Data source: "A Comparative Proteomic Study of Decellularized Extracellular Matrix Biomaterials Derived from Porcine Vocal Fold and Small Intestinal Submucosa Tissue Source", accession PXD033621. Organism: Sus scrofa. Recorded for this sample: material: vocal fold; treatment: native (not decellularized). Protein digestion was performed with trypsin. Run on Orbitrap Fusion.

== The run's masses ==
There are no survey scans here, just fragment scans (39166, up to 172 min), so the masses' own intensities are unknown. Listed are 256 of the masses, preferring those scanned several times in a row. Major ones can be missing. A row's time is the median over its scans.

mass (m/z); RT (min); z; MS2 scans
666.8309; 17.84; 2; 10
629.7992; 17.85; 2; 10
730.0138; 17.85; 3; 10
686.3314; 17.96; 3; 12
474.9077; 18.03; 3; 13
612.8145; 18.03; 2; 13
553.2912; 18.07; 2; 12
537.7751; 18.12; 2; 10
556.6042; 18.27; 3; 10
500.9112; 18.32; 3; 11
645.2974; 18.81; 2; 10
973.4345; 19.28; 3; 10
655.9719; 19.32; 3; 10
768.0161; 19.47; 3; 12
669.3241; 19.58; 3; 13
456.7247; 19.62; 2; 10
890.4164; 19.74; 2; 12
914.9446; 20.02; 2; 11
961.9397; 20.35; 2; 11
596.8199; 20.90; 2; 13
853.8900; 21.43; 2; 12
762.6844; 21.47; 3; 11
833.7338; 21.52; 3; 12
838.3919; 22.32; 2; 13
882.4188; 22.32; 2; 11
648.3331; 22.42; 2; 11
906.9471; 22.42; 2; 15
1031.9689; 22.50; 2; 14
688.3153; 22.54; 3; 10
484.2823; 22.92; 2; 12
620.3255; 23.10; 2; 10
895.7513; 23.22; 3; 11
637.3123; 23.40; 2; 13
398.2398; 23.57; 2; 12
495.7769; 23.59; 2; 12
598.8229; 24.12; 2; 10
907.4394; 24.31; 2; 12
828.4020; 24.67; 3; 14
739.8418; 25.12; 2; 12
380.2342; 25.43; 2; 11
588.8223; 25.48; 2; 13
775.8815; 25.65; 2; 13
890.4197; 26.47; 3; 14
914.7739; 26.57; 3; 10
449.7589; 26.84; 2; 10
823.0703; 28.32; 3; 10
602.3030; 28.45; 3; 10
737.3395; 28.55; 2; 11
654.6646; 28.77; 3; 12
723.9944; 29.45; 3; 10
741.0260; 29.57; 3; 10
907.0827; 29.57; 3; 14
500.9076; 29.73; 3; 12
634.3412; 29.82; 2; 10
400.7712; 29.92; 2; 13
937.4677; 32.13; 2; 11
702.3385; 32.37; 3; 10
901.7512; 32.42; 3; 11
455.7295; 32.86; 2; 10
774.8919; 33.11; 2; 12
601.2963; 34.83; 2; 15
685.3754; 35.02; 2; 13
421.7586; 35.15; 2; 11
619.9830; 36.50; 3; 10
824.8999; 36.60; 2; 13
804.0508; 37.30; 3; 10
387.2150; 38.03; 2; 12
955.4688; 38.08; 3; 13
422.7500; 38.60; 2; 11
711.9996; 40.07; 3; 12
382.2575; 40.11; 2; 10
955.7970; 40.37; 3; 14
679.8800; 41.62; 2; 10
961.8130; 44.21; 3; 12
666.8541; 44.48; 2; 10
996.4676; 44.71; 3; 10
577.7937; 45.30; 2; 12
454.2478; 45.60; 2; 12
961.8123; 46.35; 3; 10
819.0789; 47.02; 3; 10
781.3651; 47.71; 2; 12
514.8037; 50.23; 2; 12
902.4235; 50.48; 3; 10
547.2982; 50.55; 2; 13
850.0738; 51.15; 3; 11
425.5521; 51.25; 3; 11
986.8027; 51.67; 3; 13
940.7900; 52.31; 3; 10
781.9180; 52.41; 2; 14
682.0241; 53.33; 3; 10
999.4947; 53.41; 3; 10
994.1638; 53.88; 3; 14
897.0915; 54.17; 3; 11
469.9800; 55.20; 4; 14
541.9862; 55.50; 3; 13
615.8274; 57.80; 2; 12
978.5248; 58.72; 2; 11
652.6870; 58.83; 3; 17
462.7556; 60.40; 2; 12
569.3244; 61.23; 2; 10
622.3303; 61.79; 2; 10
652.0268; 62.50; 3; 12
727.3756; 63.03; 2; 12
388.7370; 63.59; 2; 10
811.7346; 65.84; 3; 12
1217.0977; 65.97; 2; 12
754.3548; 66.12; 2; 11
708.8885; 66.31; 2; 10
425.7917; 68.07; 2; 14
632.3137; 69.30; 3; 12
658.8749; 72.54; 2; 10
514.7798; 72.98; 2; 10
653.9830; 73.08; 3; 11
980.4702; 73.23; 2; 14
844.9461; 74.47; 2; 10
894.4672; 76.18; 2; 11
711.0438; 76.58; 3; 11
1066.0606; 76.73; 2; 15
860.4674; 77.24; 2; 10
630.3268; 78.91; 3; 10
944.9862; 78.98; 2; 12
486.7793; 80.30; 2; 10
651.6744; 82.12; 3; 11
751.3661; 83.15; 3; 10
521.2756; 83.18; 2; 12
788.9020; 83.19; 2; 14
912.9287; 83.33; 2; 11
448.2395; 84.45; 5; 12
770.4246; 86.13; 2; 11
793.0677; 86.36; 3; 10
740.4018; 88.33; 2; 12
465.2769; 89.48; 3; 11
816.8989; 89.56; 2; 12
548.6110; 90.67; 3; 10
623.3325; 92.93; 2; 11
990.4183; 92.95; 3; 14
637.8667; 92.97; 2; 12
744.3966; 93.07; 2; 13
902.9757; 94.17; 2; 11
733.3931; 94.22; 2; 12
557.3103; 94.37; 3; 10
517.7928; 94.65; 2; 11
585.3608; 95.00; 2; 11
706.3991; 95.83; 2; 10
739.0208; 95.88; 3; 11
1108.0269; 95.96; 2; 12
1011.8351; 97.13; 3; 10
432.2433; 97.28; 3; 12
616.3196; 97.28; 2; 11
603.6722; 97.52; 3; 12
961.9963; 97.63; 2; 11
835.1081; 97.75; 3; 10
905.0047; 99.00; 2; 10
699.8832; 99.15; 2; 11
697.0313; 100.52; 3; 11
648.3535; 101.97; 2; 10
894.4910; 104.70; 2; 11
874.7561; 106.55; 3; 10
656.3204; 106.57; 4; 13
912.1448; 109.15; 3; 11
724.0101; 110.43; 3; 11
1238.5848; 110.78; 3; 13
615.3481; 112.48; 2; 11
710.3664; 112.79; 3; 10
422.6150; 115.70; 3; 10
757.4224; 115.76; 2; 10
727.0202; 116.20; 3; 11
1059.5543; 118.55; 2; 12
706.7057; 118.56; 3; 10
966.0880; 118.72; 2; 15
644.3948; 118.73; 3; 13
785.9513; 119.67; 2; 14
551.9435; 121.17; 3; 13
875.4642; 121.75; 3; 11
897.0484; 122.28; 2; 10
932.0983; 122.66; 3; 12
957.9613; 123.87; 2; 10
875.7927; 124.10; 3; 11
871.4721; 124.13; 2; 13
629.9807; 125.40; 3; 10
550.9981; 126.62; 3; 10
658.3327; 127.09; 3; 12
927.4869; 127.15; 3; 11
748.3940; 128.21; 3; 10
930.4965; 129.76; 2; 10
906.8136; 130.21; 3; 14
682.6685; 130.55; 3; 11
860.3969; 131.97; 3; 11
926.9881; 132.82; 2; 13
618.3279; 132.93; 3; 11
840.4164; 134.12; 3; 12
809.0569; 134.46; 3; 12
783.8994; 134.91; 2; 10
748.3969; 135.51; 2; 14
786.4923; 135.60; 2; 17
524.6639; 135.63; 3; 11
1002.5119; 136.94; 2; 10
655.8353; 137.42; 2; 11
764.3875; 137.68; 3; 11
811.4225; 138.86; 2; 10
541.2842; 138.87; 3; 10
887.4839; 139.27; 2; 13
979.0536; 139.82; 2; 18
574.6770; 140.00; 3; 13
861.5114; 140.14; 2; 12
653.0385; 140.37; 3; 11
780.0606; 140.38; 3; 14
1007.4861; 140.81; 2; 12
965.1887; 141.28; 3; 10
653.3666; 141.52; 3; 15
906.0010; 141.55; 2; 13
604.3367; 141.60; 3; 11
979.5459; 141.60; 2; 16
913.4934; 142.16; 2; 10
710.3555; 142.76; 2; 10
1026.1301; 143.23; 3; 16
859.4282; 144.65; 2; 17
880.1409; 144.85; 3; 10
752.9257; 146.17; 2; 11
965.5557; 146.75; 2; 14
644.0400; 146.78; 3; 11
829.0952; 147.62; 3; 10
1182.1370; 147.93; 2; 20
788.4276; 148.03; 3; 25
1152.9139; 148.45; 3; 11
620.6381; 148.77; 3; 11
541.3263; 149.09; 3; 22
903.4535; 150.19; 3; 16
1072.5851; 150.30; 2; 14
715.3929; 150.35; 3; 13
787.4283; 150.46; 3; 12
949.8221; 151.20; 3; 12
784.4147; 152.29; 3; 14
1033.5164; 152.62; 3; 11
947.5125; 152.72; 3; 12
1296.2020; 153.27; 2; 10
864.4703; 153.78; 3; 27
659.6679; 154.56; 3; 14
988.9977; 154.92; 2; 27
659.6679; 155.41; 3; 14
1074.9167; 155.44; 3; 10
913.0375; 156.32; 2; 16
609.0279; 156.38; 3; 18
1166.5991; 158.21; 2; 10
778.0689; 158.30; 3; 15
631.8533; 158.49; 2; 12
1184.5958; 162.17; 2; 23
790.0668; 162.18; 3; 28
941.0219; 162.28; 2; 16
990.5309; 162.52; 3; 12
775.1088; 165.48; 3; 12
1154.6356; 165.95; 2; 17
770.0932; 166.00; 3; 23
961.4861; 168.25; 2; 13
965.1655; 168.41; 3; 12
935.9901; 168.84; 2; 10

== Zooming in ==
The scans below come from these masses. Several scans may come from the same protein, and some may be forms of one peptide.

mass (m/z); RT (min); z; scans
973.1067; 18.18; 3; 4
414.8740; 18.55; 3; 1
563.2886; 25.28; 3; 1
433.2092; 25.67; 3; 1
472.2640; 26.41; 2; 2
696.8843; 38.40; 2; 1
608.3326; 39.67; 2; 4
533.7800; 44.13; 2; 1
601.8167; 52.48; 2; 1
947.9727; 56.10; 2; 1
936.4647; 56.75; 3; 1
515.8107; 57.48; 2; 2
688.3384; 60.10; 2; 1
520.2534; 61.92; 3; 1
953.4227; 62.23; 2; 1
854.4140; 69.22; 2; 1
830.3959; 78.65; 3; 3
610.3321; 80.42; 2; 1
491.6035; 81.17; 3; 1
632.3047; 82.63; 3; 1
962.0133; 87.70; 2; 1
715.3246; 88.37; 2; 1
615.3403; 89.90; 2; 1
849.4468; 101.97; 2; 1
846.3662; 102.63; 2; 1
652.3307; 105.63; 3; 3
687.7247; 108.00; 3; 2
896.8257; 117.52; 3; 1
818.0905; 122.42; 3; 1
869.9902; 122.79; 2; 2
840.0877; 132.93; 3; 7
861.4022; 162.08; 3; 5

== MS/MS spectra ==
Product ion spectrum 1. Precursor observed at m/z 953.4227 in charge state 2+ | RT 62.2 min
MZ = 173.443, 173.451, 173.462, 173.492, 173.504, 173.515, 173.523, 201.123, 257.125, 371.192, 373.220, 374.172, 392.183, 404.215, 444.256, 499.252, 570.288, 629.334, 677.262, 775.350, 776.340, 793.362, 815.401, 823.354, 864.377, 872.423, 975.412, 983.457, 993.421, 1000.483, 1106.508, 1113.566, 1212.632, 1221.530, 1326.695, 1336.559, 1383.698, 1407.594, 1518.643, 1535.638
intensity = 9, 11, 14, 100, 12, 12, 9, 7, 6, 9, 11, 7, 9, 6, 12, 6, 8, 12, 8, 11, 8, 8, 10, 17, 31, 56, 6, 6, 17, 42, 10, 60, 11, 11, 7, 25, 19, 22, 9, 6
Fragment assignments:
m/z 371.192: b3
m/z 404.215: y3
m/z 499.252: b4
m/z 570.288: b5
m/z 823.354: y14-H2O 2+
m/z 864.377: y7
m/z 975.412: y8-H2O
m/z 993.421: y8
m/z 1106.508: y9
m/z 1221.530: y10
m/z 1336.559: y11
m/z 1407.594: y12
Peptide: LEQQADDLEGC(cm)LEQEK - firm, 99%
Further peaks fit a co-eluting peptide: EVYMGNVLQGGEGQAPTR (2+), giving y3 373.220, b3 392.183, y4 444.256, y6 629.334, y8 815.401, y9 872.423, y10 1000.483, y11 1113.566, y12 1212.632, y14 1383.698

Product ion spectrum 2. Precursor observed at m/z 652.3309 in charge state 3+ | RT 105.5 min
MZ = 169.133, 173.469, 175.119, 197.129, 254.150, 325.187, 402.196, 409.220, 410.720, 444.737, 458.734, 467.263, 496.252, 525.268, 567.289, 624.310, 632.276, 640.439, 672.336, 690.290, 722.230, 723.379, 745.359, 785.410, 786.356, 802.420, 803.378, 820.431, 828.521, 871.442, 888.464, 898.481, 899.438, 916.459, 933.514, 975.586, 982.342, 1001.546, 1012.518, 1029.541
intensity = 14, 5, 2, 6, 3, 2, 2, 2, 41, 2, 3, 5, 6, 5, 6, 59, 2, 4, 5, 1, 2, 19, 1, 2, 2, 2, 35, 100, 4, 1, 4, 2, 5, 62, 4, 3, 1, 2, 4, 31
Fragment assignments:
m/z 175.119: y1
m/z 444.737: b8 2+
m/z 871.442: b8-NH3
m/z 888.464: b8
m/z 1001.546: b9
Peptide: TFRPAAMLIERSSDFGR as its M+1 isotope - speculative, 30%; or IIHKGDEC(cm)ILKDNNER - speculative, 10%
The evidence is split between these peptides.

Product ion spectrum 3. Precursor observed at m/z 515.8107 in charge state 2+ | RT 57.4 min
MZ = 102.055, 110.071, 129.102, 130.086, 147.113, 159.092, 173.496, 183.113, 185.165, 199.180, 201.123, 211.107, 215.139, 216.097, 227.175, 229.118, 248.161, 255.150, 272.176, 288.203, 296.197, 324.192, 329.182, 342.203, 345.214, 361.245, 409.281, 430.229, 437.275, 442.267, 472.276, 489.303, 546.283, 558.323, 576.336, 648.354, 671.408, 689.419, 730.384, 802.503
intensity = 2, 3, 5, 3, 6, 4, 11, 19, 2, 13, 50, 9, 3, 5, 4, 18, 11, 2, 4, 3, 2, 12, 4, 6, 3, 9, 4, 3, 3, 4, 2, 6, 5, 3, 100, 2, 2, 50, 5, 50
Fragment assignments:
m/z 102.055: a1
m/z 129.102: y1-H2O
m/z 130.086: y1-NH3
m/z 147.113: y1
m/z 199.180: internal LI-CO
m/z 201.123: a2
m/z 211.107: b2-H2O
m/z 215.139: internal LT
m/z 216.097: internal SQ
m/z 227.175: internal LI
m/z 229.118: b2
m/z 248.161: y2
m/z 324.192: b3-H2O
m/z 329.182: internal ISQ
m/z 342.203: b3
m/z 345.214: y6 2+
m/z 361.245: y3
m/z 430.229: internal SQLT
m/z 437.275: b4-H2O
m/z 442.267: internal LISQ
m/z 472.276: y4-NH3
m/z 489.303: y4
m/z 558.323: y5-H2O
m/z 576.336: y5
m/z 671.408: y6-H2O
m/z 689.419: y6
m/z 802.503: y7
Peptide: EVLISQLTK - firm, 99%

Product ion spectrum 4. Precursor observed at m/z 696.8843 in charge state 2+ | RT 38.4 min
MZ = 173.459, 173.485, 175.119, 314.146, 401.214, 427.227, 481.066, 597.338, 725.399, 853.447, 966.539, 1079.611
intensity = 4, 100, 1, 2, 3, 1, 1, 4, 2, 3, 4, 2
Fragment assignments:
m/z 175.119: y1
m/z 314.146: b3
m/z 401.214: y3
m/z 427.227: b4
m/z 597.338: y5
m/z 725.399: y6
m/z 853.447: y7
m/z 966.539: y8
m/z 1079.611: y9
Peptide: GQQILQQPVPER - firm, 99%

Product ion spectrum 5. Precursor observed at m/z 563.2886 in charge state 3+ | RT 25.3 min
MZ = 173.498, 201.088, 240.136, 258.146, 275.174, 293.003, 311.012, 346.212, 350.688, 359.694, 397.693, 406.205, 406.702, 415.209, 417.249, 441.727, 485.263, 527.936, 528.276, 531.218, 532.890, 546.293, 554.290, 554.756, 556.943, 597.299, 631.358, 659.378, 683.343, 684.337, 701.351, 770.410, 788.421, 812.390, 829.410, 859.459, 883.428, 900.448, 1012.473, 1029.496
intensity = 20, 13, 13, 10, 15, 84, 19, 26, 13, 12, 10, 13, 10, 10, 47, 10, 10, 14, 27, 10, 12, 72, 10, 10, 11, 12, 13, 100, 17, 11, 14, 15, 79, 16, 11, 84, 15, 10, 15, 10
Fragment assignments:
m/z 201.088: internal AE
m/z 240.136: b2-NH3
m/z 258.146: y2-NH3
m/z 275.174: y2
m/z 346.212: y3
m/z 406.205: b7-H2O 2+
m/z 415.209: b7 2+
m/z 417.249: y4
m/z 441.727: b8-H2O 2+
m/z 485.263: y9-H2O 2+
m/z 528.276: y5-H2O
m/z 546.293: y5
m/z 597.299: b5-NH3
m/z 659.378: y6
m/z 683.343: b6-H2O
m/z 701.351: b6
m/z 770.410: y7-H2O
m/z 788.421: y7
m/z 812.390: b7-NH3
m/z 829.410: b7
m/z 859.459: y8
m/z 883.428: b8-NH3
m/z 900.448: b8
m/z 1012.473: b9-NH3
m/z 1029.496: b9
Peptide: QKLDESQAELEAAQK - firm, 99%

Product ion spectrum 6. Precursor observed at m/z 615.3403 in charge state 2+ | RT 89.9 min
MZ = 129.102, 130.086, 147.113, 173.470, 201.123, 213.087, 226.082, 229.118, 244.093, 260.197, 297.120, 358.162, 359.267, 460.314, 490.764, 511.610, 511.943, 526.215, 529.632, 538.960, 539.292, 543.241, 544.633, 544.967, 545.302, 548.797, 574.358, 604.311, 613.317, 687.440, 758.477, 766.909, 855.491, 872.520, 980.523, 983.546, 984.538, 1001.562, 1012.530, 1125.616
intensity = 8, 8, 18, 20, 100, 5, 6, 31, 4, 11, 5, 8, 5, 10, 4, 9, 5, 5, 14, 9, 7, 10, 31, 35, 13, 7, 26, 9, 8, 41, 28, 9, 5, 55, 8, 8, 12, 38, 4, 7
Fragment assignments:
m/z 129.102: y1-H2O
m/z 130.086: y1-NH3
m/z 147.113: y1
m/z 201.123: a2
m/z 226.082: internal EN-H2O
m/z 229.118: b2
m/z 244.093: internal EN
m/z 260.197: y2
m/z 358.162: b3
m/z 359.267: y3
m/z 460.314: y4
m/z 526.215: b5-NH3
m/z 543.241: b5
m/z 574.358: y5
m/z 687.440: y6
m/z 758.477: y7
m/z 855.491: y8-NH3
m/z 872.520: y8
m/z 983.546: y9-H2O
m/z 984.538: y9-NH3
m/z 1001.562: y9
Peptide: DLENALNTVIK - firm, 99%

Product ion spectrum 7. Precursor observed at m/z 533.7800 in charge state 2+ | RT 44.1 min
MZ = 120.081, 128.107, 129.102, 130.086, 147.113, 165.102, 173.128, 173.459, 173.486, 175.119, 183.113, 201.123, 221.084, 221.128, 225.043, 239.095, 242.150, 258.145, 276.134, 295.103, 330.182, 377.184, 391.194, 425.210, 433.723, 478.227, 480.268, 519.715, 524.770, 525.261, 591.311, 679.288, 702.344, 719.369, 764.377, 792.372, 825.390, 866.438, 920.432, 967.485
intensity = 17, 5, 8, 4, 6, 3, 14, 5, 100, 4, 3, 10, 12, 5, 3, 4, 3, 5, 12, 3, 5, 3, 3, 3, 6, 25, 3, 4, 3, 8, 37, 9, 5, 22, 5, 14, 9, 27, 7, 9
Fragment assignments:
m/z 120.081: immonium F
m/z 173.128: a2
m/z 175.119: y1
m/z 183.113: b2-H2O
m/z 201.123: b2
m/z 242.150: internal QL
m/z 276.134: internal FQ
m/z 330.182: b3-H2O
m/z 377.184: internal TFQ
m/z 391.194: y3
m/z 425.210: y7-NH3 2+
m/z 433.723: y7 2+
m/z 478.227: y4
m/z 524.770: prec-H2O 2+
m/z 591.311: y5
m/z 702.344: y6-NH3
m/z 719.369: y6
m/z 866.438: y7
m/z 967.485: y8
Peptide: VTFQLSSER - firm, 99%

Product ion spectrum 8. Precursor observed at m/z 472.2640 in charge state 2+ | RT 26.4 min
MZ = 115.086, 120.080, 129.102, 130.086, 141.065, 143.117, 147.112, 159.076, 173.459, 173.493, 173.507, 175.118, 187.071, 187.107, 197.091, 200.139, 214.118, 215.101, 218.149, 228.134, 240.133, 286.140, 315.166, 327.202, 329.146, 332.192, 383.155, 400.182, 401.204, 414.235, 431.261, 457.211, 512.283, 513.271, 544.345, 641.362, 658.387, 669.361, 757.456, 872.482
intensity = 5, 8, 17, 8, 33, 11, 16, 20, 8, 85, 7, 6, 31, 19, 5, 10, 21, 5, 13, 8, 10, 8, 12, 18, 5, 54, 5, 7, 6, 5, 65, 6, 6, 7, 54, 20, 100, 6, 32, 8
Fragment assignments:
m/z 129.102: y1-H2O
m/z 130.086: y1-NH3
m/z 147.112: y1
m/z 159.076: a2
m/z 187.071: b2
m/z 187.107: internal DV-CO
m/z 200.139: y2-H2O
m/z 214.118: internal VN
m/z 215.101: internal DV
m/z 218.149: y2
m/z 228.134: internal NL
m/z 286.140: b3
m/z 315.166: y3-NH3
m/z 327.202: internal VNL
m/z 329.146: internal DVN
m/z 332.192: y3
m/z 383.155: b4-NH3
m/z 400.182: b4
m/z 414.235: y4-NH3
m/z 431.261: y4
m/z 513.271: b5
m/z 544.345: y5
m/z 641.362: y6-NH3
m/z 658.387: y6
m/z 757.456: y7
m/z 872.482: y8
Peptide: ADVNLVNAK - firm, 99%

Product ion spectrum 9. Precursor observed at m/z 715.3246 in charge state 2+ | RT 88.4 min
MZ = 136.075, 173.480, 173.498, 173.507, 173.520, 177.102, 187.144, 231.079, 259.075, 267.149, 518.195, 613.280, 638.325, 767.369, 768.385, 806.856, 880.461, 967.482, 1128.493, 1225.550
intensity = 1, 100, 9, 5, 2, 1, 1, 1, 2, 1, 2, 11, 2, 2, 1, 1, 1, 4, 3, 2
Fragment assignments:
m/z 177.102: a2
m/z 613.280: y10 2+
m/z 638.325: y5
m/z 767.369: y6
m/z 880.461: y7
m/z 967.482: y8
m/z 1128.493: y9
m/z 1225.550: y10
Peptide: GFPC(cm)SLENTFTR - firm, 99%

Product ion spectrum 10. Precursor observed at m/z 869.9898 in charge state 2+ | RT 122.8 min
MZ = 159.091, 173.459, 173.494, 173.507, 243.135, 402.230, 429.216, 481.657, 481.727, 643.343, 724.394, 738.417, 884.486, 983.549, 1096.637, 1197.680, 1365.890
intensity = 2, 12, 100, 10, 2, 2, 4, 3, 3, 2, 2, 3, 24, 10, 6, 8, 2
Fragment assignments:
m/z 159.091: immonium W
m/z 243.135: b2
m/z 429.216: b3
m/z 643.343: b5
m/z 738.417: b6-H2O
m/z 884.486: y8
m/z 983.549: y9
m/z 1096.637: y10
m/z 1197.680: y11
Peptide: LEWLTLVPNAVNLEK - good, 90%

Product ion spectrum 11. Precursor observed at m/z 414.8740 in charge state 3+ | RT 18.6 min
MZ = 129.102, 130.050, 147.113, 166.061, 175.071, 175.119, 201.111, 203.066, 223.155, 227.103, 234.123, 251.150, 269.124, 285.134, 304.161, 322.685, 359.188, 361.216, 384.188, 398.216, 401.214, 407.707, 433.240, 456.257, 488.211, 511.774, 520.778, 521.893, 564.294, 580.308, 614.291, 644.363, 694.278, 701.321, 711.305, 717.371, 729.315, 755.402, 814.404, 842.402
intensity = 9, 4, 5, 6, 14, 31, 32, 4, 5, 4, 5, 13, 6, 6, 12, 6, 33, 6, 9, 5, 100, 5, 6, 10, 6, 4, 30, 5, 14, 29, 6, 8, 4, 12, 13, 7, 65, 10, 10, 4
Fragment assignments:
m/z 175.071: a2
m/z 175.119: y1
m/z 201.111: y3 2+
m/z 203.066: b2
m/z 227.103: internal PE
m/z 304.161: y2
m/z 384.188: y3-NH3
m/z 401.214: y3
m/z 456.257: y8 2+
m/z 488.211: b4
m/z 511.774: y9-H2O 2+
m/z 520.778: y9 2+
m/z 564.294: y10 2+
m/z 701.321: a7
m/z 711.305: b7-H2O
m/z 729.315: b7
m/z 755.402: y7
m/z 814.404: a8
m/z 842.402: b8
Peptide: DSERPSGIPER - firm, 99%
Further peaks fit a co-eluting peptide: IHFGATGK (2+), giving y1 147.113, b2 251.150, b3 398.216, y5 433.240, y6 580.308, y7 717.371

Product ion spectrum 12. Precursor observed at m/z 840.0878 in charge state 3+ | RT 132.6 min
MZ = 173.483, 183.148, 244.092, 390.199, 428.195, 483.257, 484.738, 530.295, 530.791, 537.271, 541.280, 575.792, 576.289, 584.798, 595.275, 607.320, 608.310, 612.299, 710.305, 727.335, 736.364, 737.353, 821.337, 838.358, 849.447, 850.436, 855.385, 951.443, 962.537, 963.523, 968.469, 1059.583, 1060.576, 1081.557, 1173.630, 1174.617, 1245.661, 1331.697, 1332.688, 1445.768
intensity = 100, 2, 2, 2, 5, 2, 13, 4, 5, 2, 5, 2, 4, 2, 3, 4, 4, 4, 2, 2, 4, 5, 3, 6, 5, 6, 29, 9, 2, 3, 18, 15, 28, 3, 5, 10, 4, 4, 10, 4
Fragment assignments:
m/z 390.199: y4
m/z 483.257: b5-CH4SO
m/z 530.791: y10 2+
m/z 537.271: y5
m/z 608.310: y6
m/z 612.299: b6-CH4SO
m/z 727.335: b7-CH4SO
m/z 737.353: y7
m/z 850.436: y8
m/z 963.523: y9
m/z 1060.576: y10
m/z 1081.557: b10-CH4SO
m/z 1174.617: y11
m/z 1245.661: y12
Peptide: M(ox)QGTLEDQIIQANPLLEAFGN(deam)AK - good, 85%

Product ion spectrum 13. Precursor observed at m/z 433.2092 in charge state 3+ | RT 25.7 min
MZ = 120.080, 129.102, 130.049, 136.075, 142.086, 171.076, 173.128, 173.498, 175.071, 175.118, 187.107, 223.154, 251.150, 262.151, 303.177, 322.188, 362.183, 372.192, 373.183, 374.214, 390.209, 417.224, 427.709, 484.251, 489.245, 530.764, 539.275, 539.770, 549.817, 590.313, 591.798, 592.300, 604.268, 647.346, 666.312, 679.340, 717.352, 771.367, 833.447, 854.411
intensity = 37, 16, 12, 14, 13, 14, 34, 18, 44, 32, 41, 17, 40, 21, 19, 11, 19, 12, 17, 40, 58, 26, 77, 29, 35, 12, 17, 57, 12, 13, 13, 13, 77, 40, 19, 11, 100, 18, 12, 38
Fragment assignments:
m/z 175.071: a2
m/z 175.118: y1
m/z 223.154: internal LH-CO
m/z 251.150: internal LH
m/z 303.177: y2
m/z 374.214: y3
m/z 427.709: y7 2+
m/z 484.251: y8 2+
m/z 489.245: y4
m/z 539.275: y9-H2O 2+
m/z 539.770: y9-NH3 2+
m/z 591.798: y10 2+
m/z 592.300: y10 2+ M+1
m/z 604.268: y5
m/z 717.352: y6
m/z 854.411: y7
Peptide: DSQLHLDDAQR - firm, 99%

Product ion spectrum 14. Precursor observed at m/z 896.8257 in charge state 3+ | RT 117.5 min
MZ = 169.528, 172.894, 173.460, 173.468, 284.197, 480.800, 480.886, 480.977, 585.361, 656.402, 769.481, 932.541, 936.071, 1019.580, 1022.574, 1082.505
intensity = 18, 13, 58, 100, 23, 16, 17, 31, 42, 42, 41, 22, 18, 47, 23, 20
Fragment assignments:
m/z 284.197: b3
m/z 585.361: y5
m/z 656.402: y6
m/z 769.481: y7
m/z 932.541: y8
m/z 1019.580: y9
Peptide: GILFSQPLQITNTQQSYIAPVELK - good, 90%

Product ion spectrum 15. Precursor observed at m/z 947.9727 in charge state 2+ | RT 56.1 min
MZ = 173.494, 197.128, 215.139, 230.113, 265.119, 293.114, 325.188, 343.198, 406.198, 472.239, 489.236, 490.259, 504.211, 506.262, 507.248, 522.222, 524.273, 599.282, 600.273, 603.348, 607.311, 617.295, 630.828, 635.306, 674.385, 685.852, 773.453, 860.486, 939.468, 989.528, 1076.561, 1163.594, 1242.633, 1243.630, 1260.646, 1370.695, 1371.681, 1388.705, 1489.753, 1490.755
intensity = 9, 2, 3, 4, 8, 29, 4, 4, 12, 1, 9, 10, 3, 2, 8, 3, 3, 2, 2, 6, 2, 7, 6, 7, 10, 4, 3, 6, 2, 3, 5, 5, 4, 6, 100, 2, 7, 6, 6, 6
Fragment assignments:
m/z 197.128: internal LT-H2O
m/z 215.139: internal LT
m/z 230.113: internal TQ
m/z 265.119: a2
m/z 293.114: b2
m/z 325.188: internal LTQ-H2O
m/z 343.198: internal LTQ
m/z 406.198: b3
m/z 472.239: internal ELTQ
m/z 489.236: b4-H2O
m/z 490.259: y5
m/z 507.248: b4
m/z 603.348: y6
m/z 607.311: a5
m/z 617.295: b5-H2O
m/z 630.828: y13 2+
m/z 635.306: b5
m/z 674.385: y7
m/z 685.852: y14-H2O 2+
m/z 773.453: y8
m/z 860.486: y9
m/z 939.468: prec-NH3 2+
m/z 989.528: y10
m/z 1076.561: y11
m/z 1163.594: y12
m/z 1242.633: y13-H2O
m/z 1243.630: y13-NH3
m/z 1260.646: y13
m/z 1370.695: y14-H2O
m/z 1371.681: y14-NH3
m/z 1388.705: y14
m/z 1489.753: y15
m/z 1490.755: y15 M+1
Peptide: YELTQPSSESVALGNTAK - firm, 99%

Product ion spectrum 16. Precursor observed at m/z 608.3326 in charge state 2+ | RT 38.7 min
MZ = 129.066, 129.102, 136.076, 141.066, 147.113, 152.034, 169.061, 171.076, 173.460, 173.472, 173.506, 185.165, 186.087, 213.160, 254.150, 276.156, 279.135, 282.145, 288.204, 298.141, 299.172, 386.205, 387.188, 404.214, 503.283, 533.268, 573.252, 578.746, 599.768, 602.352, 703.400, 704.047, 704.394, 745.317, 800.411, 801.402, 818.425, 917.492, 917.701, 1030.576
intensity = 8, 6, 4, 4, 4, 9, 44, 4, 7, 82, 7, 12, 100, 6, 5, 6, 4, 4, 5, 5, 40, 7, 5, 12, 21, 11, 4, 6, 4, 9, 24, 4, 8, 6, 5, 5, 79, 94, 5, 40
Fragment assignments:
m/z 129.102: y1-H2O
m/z 147.113: y1
m/z 169.061: b2-NH3
m/z 185.165: internal IV-CO
m/z 186.087: b2
m/z 213.160: internal IV
m/z 276.156: y2
m/z 282.145: b3-NH3
m/z 299.172: b3
m/z 386.205: y3-H2O
m/z 387.188: y3-NH3
m/z 404.214: y3
m/z 503.283: y4
m/z 602.352: y5
m/z 703.400: y6
m/z 800.411: y7-H2O
m/z 801.402: y7-NH3
m/z 818.425: y7
m/z 917.492: y8
m/z 1030.576: y9
Peptide: GQIVDTVVQEK - firm, 99%

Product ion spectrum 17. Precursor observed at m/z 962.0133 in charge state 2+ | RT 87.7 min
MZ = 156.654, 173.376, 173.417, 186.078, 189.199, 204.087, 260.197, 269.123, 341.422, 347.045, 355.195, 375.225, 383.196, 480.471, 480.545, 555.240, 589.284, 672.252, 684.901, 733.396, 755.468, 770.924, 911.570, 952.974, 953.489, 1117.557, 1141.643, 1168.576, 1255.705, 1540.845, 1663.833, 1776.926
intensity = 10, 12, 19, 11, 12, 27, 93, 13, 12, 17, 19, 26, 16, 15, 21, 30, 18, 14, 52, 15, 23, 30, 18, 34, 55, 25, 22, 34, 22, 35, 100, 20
Fragment assignments:
m/z 260.197: y2
m/z 375.225: y3
m/z 383.196: b4
m/z 555.240: b6
m/z 684.901: y12 2+
m/z 733.396: y13-H2O 2+
m/z 755.468: y7
m/z 770.924: y14 2+
m/z 911.570: y8
m/z 953.489: prec-NH3 2+
m/z 1141.643: y10
m/z 1168.576: b11
m/z 1255.705: y11
m/z 1540.845: y14
m/z 1663.833: b16
m/z 1776.926: b17
Peptide: (pyro)-QATVGDINTERPGILDLK - firm, 99%

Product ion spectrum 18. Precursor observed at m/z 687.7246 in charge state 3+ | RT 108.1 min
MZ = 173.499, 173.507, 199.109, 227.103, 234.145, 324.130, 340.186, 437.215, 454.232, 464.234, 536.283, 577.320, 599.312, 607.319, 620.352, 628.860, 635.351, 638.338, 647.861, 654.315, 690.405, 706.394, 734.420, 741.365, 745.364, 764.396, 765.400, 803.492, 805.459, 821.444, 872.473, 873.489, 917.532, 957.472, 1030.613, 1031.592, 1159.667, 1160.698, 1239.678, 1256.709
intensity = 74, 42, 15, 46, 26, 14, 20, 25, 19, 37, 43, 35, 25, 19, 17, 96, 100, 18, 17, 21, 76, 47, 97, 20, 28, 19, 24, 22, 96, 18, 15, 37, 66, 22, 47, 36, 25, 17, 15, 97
Fragment assignments:
m/z 199.109: internal PE-CO
m/z 227.103: internal PE
m/z 234.145: y2
m/z 324.130: b3
m/z 340.186: internal PEI
m/z 437.215: b4
m/z 454.232: internal PEIN
m/z 464.234: y4
m/z 536.283: b5
m/z 577.320: y5
m/z 628.860: y11 2+
m/z 635.351: b6
m/z 690.405: y6
m/z 734.420: b7
m/z 803.492: y7
m/z 805.459: b8
m/z 917.532: y8
m/z 1030.613: y9
m/z 1159.667: y10
m/z 1239.678: y11-NH3
m/z 1256.709: y11
Peptide: GHEIVVVAPEINLLLTESK - firm, 99%

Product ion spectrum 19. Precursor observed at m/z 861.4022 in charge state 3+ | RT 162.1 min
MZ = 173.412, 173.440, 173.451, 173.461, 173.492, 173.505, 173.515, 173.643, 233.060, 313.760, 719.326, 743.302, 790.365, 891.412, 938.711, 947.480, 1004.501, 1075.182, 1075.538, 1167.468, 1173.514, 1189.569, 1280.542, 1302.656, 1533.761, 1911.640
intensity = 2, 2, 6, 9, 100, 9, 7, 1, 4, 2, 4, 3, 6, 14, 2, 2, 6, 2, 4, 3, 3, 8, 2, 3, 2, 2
Fragment assignments:
m/z 233.060: b2
m/z 719.326: y7
m/z 743.302: b8-H2O
m/z 790.365: y8
m/z 891.412: y9
m/z 1004.501: y10
m/z 1075.538: y11
m/z 1167.468: b11
m/z 1189.569: y12
m/z 1280.542: b12
m/z 1302.656: y13
Peptide: C(cm)AVDAATAYENILNAITAAEDAADK - good, 90%

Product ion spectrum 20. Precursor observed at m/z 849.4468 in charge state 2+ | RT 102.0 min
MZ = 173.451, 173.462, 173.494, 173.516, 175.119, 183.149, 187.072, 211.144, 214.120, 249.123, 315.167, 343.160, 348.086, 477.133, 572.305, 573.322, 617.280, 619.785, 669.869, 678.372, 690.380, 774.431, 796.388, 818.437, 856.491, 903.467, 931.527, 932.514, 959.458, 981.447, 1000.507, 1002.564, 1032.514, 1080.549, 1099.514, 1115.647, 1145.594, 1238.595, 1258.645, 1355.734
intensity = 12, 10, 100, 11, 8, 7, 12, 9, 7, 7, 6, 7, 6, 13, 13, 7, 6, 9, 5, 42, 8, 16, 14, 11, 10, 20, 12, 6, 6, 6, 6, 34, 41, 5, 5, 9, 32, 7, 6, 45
Fragment assignments:
m/z 175.119: y1
m/z 214.120: b3
m/z 315.167: a4
m/z 343.160: b4
m/z 669.869: y12-NH3 2+
m/z 678.372: y12 2+
m/z 774.431: y7
m/z 903.467: y8
m/z 1032.514: y9
m/z 1145.594: y10
m/z 1355.734: y12
Peptide: GVGEPLLEEGSGLWVR - good, 90%

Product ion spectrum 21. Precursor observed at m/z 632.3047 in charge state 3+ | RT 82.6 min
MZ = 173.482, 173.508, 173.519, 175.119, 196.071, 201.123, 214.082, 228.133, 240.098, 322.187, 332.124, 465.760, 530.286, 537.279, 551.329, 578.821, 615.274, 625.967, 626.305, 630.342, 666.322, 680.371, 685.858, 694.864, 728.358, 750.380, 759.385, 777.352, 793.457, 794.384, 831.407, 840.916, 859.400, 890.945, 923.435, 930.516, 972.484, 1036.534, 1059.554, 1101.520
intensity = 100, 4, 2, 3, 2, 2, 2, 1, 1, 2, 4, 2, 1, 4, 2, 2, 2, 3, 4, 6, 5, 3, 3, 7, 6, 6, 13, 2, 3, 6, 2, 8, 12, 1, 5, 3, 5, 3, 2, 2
Fragment assignments:
m/z 175.119: y1
m/z 322.187: y2
m/z 537.279: y4
m/z 615.274: b5
m/z 626.305: prec-H2O 3+
m/z 666.322: y5
m/z 728.358: b6
m/z 777.352: y6-NH3
m/z 794.384: y6
m/z 831.407: a7
m/z 859.400: b7
m/z 972.484: b8
m/z 1101.520: b9
Peptide: DRVEDLMLEQESQFR - firm, 99%

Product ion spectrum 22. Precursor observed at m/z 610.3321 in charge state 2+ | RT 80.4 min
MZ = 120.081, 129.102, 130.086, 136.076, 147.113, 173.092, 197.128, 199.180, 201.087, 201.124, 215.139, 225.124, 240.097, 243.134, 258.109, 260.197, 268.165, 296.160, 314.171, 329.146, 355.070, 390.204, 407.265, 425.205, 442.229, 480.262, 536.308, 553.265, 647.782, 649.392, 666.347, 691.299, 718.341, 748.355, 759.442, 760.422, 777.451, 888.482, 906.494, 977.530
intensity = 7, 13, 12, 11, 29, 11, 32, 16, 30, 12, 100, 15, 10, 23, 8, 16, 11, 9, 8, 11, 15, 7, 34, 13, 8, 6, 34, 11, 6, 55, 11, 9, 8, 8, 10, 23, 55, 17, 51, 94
Fragment assignments:
m/z 120.081: immonium F
m/z 129.102: y1-H2O
m/z 130.086: y1-NH3
m/z 147.113: y1
m/z 173.092: internal AE-CO
m/z 201.087: internal AE
m/z 215.139: a2
m/z 225.124: b2-H2O
m/z 240.097: internal EQ-H2O
m/z 243.134: b2
m/z 258.109: internal EQ
m/z 260.197: y2
m/z 296.160: b3-H2O
m/z 314.171: b3
m/z 329.146: internal AEQ
m/z 390.204: internal LEF
m/z 407.265: y3
m/z 425.205: b4-H2O
m/z 442.229: internal LAEQ
m/z 480.262: y8-H2O 2+
m/z 536.308: y4
m/z 553.265: b5-H2O
m/z 649.392: y5
m/z 666.347: b6-H2O
m/z 759.442: y6-H2O
m/z 760.422: y6-NH3
m/z 777.451: y6
m/z 888.482: y7-H2O
m/z 906.494: y7
m/z 977.530: y8
Peptide: ELAEQLEFIK - firm, 99%

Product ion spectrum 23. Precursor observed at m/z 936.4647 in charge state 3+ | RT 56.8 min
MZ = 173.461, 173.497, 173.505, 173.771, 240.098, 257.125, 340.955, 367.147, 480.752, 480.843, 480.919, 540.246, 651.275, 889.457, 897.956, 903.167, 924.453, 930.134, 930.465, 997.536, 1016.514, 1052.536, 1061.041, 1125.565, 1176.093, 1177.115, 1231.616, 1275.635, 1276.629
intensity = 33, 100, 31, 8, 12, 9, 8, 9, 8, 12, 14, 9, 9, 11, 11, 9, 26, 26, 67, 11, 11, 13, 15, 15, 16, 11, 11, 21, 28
Fragment assignments:
m/z 240.098: b2-NH3
m/z 257.125: b2
m/z 540.246: b5-NH3
m/z 930.134: prec-H2O 3+
m/z 930.465: prec-NH3 3+
m/z 1016.514: y9
m/z 1052.536: y19-NH3 2+
m/z 1061.041: y19 2+
m/z 1125.565: y20 2+
m/z 1176.093: y21 2+
m/z 1231.616: y22-NH3 2+
m/z 1275.635: y23 2+
Peptide: QQAQTEQAQLAHSLQQQEQASQGLR as its M+1 isotope - tentative, 60%

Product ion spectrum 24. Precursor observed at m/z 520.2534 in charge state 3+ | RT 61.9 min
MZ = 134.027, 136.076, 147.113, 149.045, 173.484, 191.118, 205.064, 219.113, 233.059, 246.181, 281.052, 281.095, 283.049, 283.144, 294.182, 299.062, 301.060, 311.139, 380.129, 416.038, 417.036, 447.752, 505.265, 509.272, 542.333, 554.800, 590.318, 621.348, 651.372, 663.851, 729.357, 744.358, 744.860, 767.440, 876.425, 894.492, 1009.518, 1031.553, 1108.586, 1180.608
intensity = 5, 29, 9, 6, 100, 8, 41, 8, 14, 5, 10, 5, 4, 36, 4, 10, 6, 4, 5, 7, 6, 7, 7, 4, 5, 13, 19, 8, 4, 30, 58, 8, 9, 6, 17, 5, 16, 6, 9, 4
Fragment assignments:
m/z 136.076: immonium Y
m/z 147.113: y1
m/z 205.064: a2
m/z 233.059: b2
m/z 246.181: y2
m/z 380.129: b3
m/z 447.752: y7 2+
m/z 505.265: y8 2+
m/z 554.800: y9 2+
m/z 590.318: y10 2+
m/z 651.372: y5
m/z 663.851: y11 2+
m/z 744.358: y12 2+
m/z 744.860: y12 2+ M+1
m/z 894.492: y7
m/z 1009.518: y8
m/z 1108.586: y9
Peptide: AC(cm)FAVDDKELYVK - firm, 99%

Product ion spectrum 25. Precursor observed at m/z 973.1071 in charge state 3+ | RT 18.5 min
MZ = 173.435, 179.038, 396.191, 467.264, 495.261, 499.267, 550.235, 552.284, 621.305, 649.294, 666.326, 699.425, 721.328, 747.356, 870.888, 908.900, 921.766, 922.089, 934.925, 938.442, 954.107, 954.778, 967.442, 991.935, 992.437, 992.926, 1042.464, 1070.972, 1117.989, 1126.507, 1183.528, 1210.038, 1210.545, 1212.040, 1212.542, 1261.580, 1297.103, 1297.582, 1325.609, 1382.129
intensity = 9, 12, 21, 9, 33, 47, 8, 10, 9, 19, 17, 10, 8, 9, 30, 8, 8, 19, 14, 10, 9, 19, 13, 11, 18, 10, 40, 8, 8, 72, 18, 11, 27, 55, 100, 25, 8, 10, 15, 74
Fragment assignments: nothing assigned
Peptide: no confident match

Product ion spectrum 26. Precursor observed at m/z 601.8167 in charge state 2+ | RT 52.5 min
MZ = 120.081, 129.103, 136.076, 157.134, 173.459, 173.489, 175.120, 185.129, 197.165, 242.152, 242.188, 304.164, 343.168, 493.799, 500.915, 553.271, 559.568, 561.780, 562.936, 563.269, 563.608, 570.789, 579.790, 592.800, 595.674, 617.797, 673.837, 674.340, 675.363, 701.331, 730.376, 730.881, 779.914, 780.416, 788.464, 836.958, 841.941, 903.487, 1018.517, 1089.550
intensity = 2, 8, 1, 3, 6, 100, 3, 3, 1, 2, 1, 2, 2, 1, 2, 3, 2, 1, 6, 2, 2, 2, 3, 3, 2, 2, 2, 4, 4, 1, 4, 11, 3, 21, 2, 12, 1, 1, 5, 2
Fragment assignments:
m/z 129.103: y1-H2O
m/z 157.134: a2
m/z 185.129: b2
m/z 675.363: y6
m/z 788.464: y7
m/z 903.487: y8
m/z 1018.517: y9
m/z 1089.550: y10
Peptide: LADDLSALQEK - good, 90%

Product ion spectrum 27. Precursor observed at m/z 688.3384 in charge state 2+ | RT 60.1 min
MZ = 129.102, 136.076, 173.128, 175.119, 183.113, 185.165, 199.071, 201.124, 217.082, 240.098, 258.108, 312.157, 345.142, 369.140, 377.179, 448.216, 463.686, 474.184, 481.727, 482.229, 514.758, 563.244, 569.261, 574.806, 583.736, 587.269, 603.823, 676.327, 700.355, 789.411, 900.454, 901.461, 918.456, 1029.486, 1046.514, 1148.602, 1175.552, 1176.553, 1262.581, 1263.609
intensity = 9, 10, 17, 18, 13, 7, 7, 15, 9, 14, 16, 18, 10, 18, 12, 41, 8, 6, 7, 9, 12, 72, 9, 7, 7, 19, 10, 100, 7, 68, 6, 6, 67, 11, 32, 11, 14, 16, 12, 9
Fragment assignments:
m/z 173.128: a2
m/z 175.119: y1
m/z 183.113: b2-H2O
m/z 199.071: internal SE-H2O
m/z 201.124: b2
m/z 217.082: internal SE
m/z 240.098: internal EQ-H2O
m/z 258.108: internal EQ
m/z 312.157: b3-H2O
m/z 345.142: internal SEQ
m/z 377.179: y3
m/z 448.216: y4
m/z 474.184: internal SEQE
m/z 514.758: y9-H2O 2+
m/z 563.244: y5
m/z 569.261: b5-H2O
m/z 587.269: b5
m/z 676.327: y6
m/z 700.355: b6
m/z 789.411: y7
m/z 918.456: y8
m/z 1029.486: y9-NH3
m/z 1046.514: y9
m/z 1175.552: y10
m/z 1176.553: y10 M+1
m/z 1262.581: y11
Peptide: LSEQELLDASDR - firm, 99%

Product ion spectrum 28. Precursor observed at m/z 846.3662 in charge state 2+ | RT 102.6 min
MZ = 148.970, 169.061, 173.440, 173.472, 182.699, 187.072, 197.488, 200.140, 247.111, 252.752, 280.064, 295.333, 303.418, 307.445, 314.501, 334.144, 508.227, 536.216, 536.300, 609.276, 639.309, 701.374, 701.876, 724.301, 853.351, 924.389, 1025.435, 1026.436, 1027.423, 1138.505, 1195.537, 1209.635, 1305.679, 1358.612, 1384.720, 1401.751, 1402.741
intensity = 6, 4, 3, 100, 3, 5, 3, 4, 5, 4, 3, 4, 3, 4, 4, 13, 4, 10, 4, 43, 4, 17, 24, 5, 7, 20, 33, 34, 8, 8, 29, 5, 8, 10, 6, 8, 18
Fragment assignments:
m/z 169.061: b2-H2O
m/z 187.072: b2
m/z 334.144: b3
m/z 536.216: b5-H2O
m/z 609.276: y5
m/z 724.301: y6
m/z 853.351: y7
m/z 924.389: y8
m/z 1025.435: y9
m/z 1026.436: y9 M+1
m/z 1138.505: y10
m/z 1195.537: y11
m/z 1358.612: y12
Peptide: EGFYGLTAEDPFGC(cm)K - firm, 99%

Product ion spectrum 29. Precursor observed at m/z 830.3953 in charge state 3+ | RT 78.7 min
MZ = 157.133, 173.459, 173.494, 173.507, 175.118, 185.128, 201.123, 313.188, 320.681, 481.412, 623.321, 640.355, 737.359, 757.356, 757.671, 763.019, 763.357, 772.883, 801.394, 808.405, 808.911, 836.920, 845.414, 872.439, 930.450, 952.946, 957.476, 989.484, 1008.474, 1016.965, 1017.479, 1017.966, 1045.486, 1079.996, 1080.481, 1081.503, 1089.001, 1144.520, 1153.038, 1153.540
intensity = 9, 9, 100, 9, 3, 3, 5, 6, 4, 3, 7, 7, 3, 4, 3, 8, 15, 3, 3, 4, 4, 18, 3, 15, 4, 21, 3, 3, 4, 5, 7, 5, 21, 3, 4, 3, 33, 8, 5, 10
Fragment assignments:
m/z 157.133: a2
m/z 175.118: y1
m/z 185.128: b2
m/z 313.188: b3
m/z 320.681: y5 2+
m/z 623.321: y10 2+
m/z 640.355: y5
m/z 737.359: y12 2+
m/z 772.883: y13 2+
m/z 808.405: y14 2+
m/z 808.911: y14 2+ M+1
m/z 836.920: y15 2+
m/z 872.439: y16 2+
m/z 952.946: y17 2+
m/z 1008.474: y18-NH3 2+
m/z 1016.965: y18 2+
m/z 1045.486: y19 2+
m/z 1079.996: y20-H2O 2+
m/z 1080.481: y20-NH3 2+
m/z 1089.001: y20 2+
m/z 1144.520: y21-NH3 2+
m/z 1153.038: y21 2+
m/z 1153.540: y21 2+ M+1
Peptide: ALQSGQC(cm)AGAALDVFTEEPPRDR - firm, 99%

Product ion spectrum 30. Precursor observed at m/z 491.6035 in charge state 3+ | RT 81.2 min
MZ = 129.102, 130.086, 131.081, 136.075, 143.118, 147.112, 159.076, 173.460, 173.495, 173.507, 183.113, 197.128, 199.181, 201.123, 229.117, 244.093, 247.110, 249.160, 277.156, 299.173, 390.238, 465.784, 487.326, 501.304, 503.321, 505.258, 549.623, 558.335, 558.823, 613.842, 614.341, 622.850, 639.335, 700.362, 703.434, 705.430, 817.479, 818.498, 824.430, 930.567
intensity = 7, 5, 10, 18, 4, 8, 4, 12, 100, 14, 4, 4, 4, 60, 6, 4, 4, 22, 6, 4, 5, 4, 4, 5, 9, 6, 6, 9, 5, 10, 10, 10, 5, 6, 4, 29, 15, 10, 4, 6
Compared with scan 6, the neutral mass is about 243.12 Da heavier. Shared peaks include scan 6's b2 and y1. Moved by the same mass: that scan's y2 to 503.321 (y4 here), y4 to 703.434 (y6 here), y5 to 817.479 (y7 here), y6 to 930.567 (y8 here).
Fragment assignments:
m/z 129.102: y1-H2O
m/z 130.086: y1-NH3
m/z 147.112: y1
m/z 201.123: a2
m/z 229.117: b2
m/z 299.173: internal NAL
m/z 390.238: y3
m/z 465.784: y8 2+
m/z 501.304: y9 2+
m/z 503.321: y4
m/z 558.335: y10 2+
m/z 613.842: y11-H2O 2+
m/z 614.341: y11-NH3 2+
m/z 622.850: y11 2+
m/z 703.434: y6
m/z 817.479: y7
m/z 930.567: y8
Peptide: DLENALNTVIKDK - firm, 99%

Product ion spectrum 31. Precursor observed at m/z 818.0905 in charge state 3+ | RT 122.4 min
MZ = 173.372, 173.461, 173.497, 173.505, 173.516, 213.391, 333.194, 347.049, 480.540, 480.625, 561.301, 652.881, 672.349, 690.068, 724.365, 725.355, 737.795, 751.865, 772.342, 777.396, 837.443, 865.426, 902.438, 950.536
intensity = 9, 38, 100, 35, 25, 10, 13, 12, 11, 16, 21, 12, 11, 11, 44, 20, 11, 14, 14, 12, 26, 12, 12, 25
Fragment assignments:
m/z 333.194: y3
m/z 561.301: y5
m/z 724.365: y6
m/z 751.865: b15 2+
m/z 837.443: y7
m/z 950.536: y8
Peptide: ADKDQATDGLSSSLLILYLDSAR - tentative, 60%

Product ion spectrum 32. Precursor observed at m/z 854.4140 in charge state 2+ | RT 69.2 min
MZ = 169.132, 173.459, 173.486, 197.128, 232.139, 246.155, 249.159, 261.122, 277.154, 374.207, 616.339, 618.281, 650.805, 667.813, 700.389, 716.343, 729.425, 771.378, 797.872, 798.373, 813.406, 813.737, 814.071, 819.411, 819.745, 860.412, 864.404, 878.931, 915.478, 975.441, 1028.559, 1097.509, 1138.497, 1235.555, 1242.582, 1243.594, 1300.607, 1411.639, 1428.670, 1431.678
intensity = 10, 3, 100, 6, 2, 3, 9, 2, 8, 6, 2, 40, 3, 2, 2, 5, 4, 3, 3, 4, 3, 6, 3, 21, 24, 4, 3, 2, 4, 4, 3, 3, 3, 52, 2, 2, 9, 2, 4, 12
Fragment assignments:
m/z 232.139: y2
m/z 249.159: a2
m/z 277.154: b2
m/z 374.207: b3
m/z 618.281: y10 2+
m/z 667.813: y11 2+
m/z 716.343: y12 2+
m/z 797.872: y13 2+
m/z 798.373: y13 2+ M+1
m/z 860.412: y7
m/z 975.441: y8
m/z 1138.497: y9
m/z 1235.555: y10
m/z 1431.678: y12
Peptide: IYPVPYDQEELEGR - firm, 99%

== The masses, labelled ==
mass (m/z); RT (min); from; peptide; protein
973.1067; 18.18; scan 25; unknown; -
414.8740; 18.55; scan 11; DSERPSGIPER; Ig-like domain-containing protein (A0A8D0UM07)
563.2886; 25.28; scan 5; QKLDESQAELEAAQK; MYH13
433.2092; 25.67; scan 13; DSQLHLDDAQR; MYH13
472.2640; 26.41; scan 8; ADVNLVNAK; PHGDH
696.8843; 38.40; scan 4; GQQILQQPVPER; Nuclear mitotic apparatus protein 1 N-terminal hook domain-containing protein (A0A8D1FLA6)
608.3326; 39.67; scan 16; GQIVDTVVQEK; Catechol O-methyltransferase (A0A8D1T9I2)
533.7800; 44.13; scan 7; VTFQLSSER; MYH13
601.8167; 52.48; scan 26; LADDLSALQEK; Nuclear mitotic apparatus protein 1 N-terminal hook domain-containing protein (A0A8D1FLA6)
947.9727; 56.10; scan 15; YELTQPSSESVALGNTAK; Ig-like domain-containing protein (A0A8D0UM07)
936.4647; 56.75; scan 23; QQAQTEQAQLAHSLQQQEQASQGLR as its M+1 isotope (uncertain); Nuclear mitotic apparatus protein 1 N-terminal hook domain-containing protein (A0A8D1FLA6), if the peptide is right
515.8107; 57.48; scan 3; EVLISQLTK; MYH13
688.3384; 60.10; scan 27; LSEQELLDASDR; MYH13
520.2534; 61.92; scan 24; AC(cm)FAVDDKELYVK; MYH13
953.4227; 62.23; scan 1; LEQQADDLEGC(cm)LEQEK; MYH13
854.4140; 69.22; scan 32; IYPVPYDQEELEGR; UGT1A6
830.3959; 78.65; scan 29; ALQSGQC(cm)AGAALDVFTEEPPRDR; PHGDH
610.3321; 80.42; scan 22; ELAEQLEFIK; Laminin subunit beta-1 (A0A8D1QYF3)
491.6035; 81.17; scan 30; DLENALNTVIKDK; UGT1A6
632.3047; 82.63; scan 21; DRVEDLMLEQESQFR; Laminin subunit beta-1 (A0A8D1QYF3)
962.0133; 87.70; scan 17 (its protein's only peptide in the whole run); (pyro)-QATVGDINTERPGILDLK; DBI (rests on one peptide)
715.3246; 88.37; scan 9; GFPC(cm)SLENTFTR; UGT1A6
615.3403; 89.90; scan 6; DLENALNTVIK; UGT1A6
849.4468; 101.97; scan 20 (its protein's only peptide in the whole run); GVGEPLLEEGSGLWVR; MAN2B1 (rests on one peptide)
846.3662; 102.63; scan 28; EGFYGLTAEDPFGC(cm)K; Laminin subunit beta-1 (A0A8D1QYF3)
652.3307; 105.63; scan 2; TFRPAAMLIERSSDFGR as its M+1 isotope (only a guess); Laminin subunit beta-1 (A0A8D1QYF3), if the peptide is right
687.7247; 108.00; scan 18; GHEIVVVAPEINLLLTESK; UGT1A6
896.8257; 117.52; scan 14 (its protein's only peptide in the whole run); GILFSQPLQITNTQQSYIAPVELK; NHL repeat-containing protein 2 (A0A8D1FWK4) (rests on one peptide)
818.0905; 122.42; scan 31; ADKDQATDGLSSSLLILYLDSAR (uncertain); ESYT2, if the peptide is right
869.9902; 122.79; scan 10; LEWLTLVPNAVNLEK; ESYT2
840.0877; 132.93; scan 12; M(ox)QGTLEDQIIQANPLLEAFGN(deam)AK; MYH13
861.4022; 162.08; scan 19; C(cm)AVDAATAYENILNAITAAEDAADK; LAMA3

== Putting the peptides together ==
- Scans 1, 3, 5, 7, 12, 13, 24 and 27: 8 peptides of Myosin-13 (MYH13, A0A8D1LN01). These scans cover residues 37-49, 214-236, 275-283, 1031-1046, 1299-1307, 1462-1476, 1656-1666 and 1705-1716 of its 1938 residues.
- Scans 4 and 26: 2 peptides of Nuclear mitotic apparatus protein 1 N-terminal hook domain-containing protein (A0A8D1FLA6). These scans cover residues 49-60 and 884-894 of its 2159 residues. Scan 23 may belong here too.
- Scans 6, 9, 18, 30 and 32: 5 peptides of glucuronosyltransferase (UGT1A6, A0A8D2A0Q9). These scans cover residues 53-71, 77-90, 173-184 and 704-716 of its 815 residues.
- Scans 8 and 29: 2 peptides of D-3-phosphoglycerate dehydrogenase (PHGDH, A5GFY8). These scans cover residues 248-270 and 386-394 of its 533 residues.
- Scans 11 and 15: 2 peptides of Ig-like domain-containing protein (A0A8D0UM07). These scans cover residues 21-38 and 69-79 of its 180 residues.
- Scans 21, 22 and 28: 3 peptides of Laminin subunit beta-1 (A0A8D1QYF3). These scans cover residues 536-550, 1395-1404 and 1448-1462 of its 1848 residues. Scan 2 may belong here too.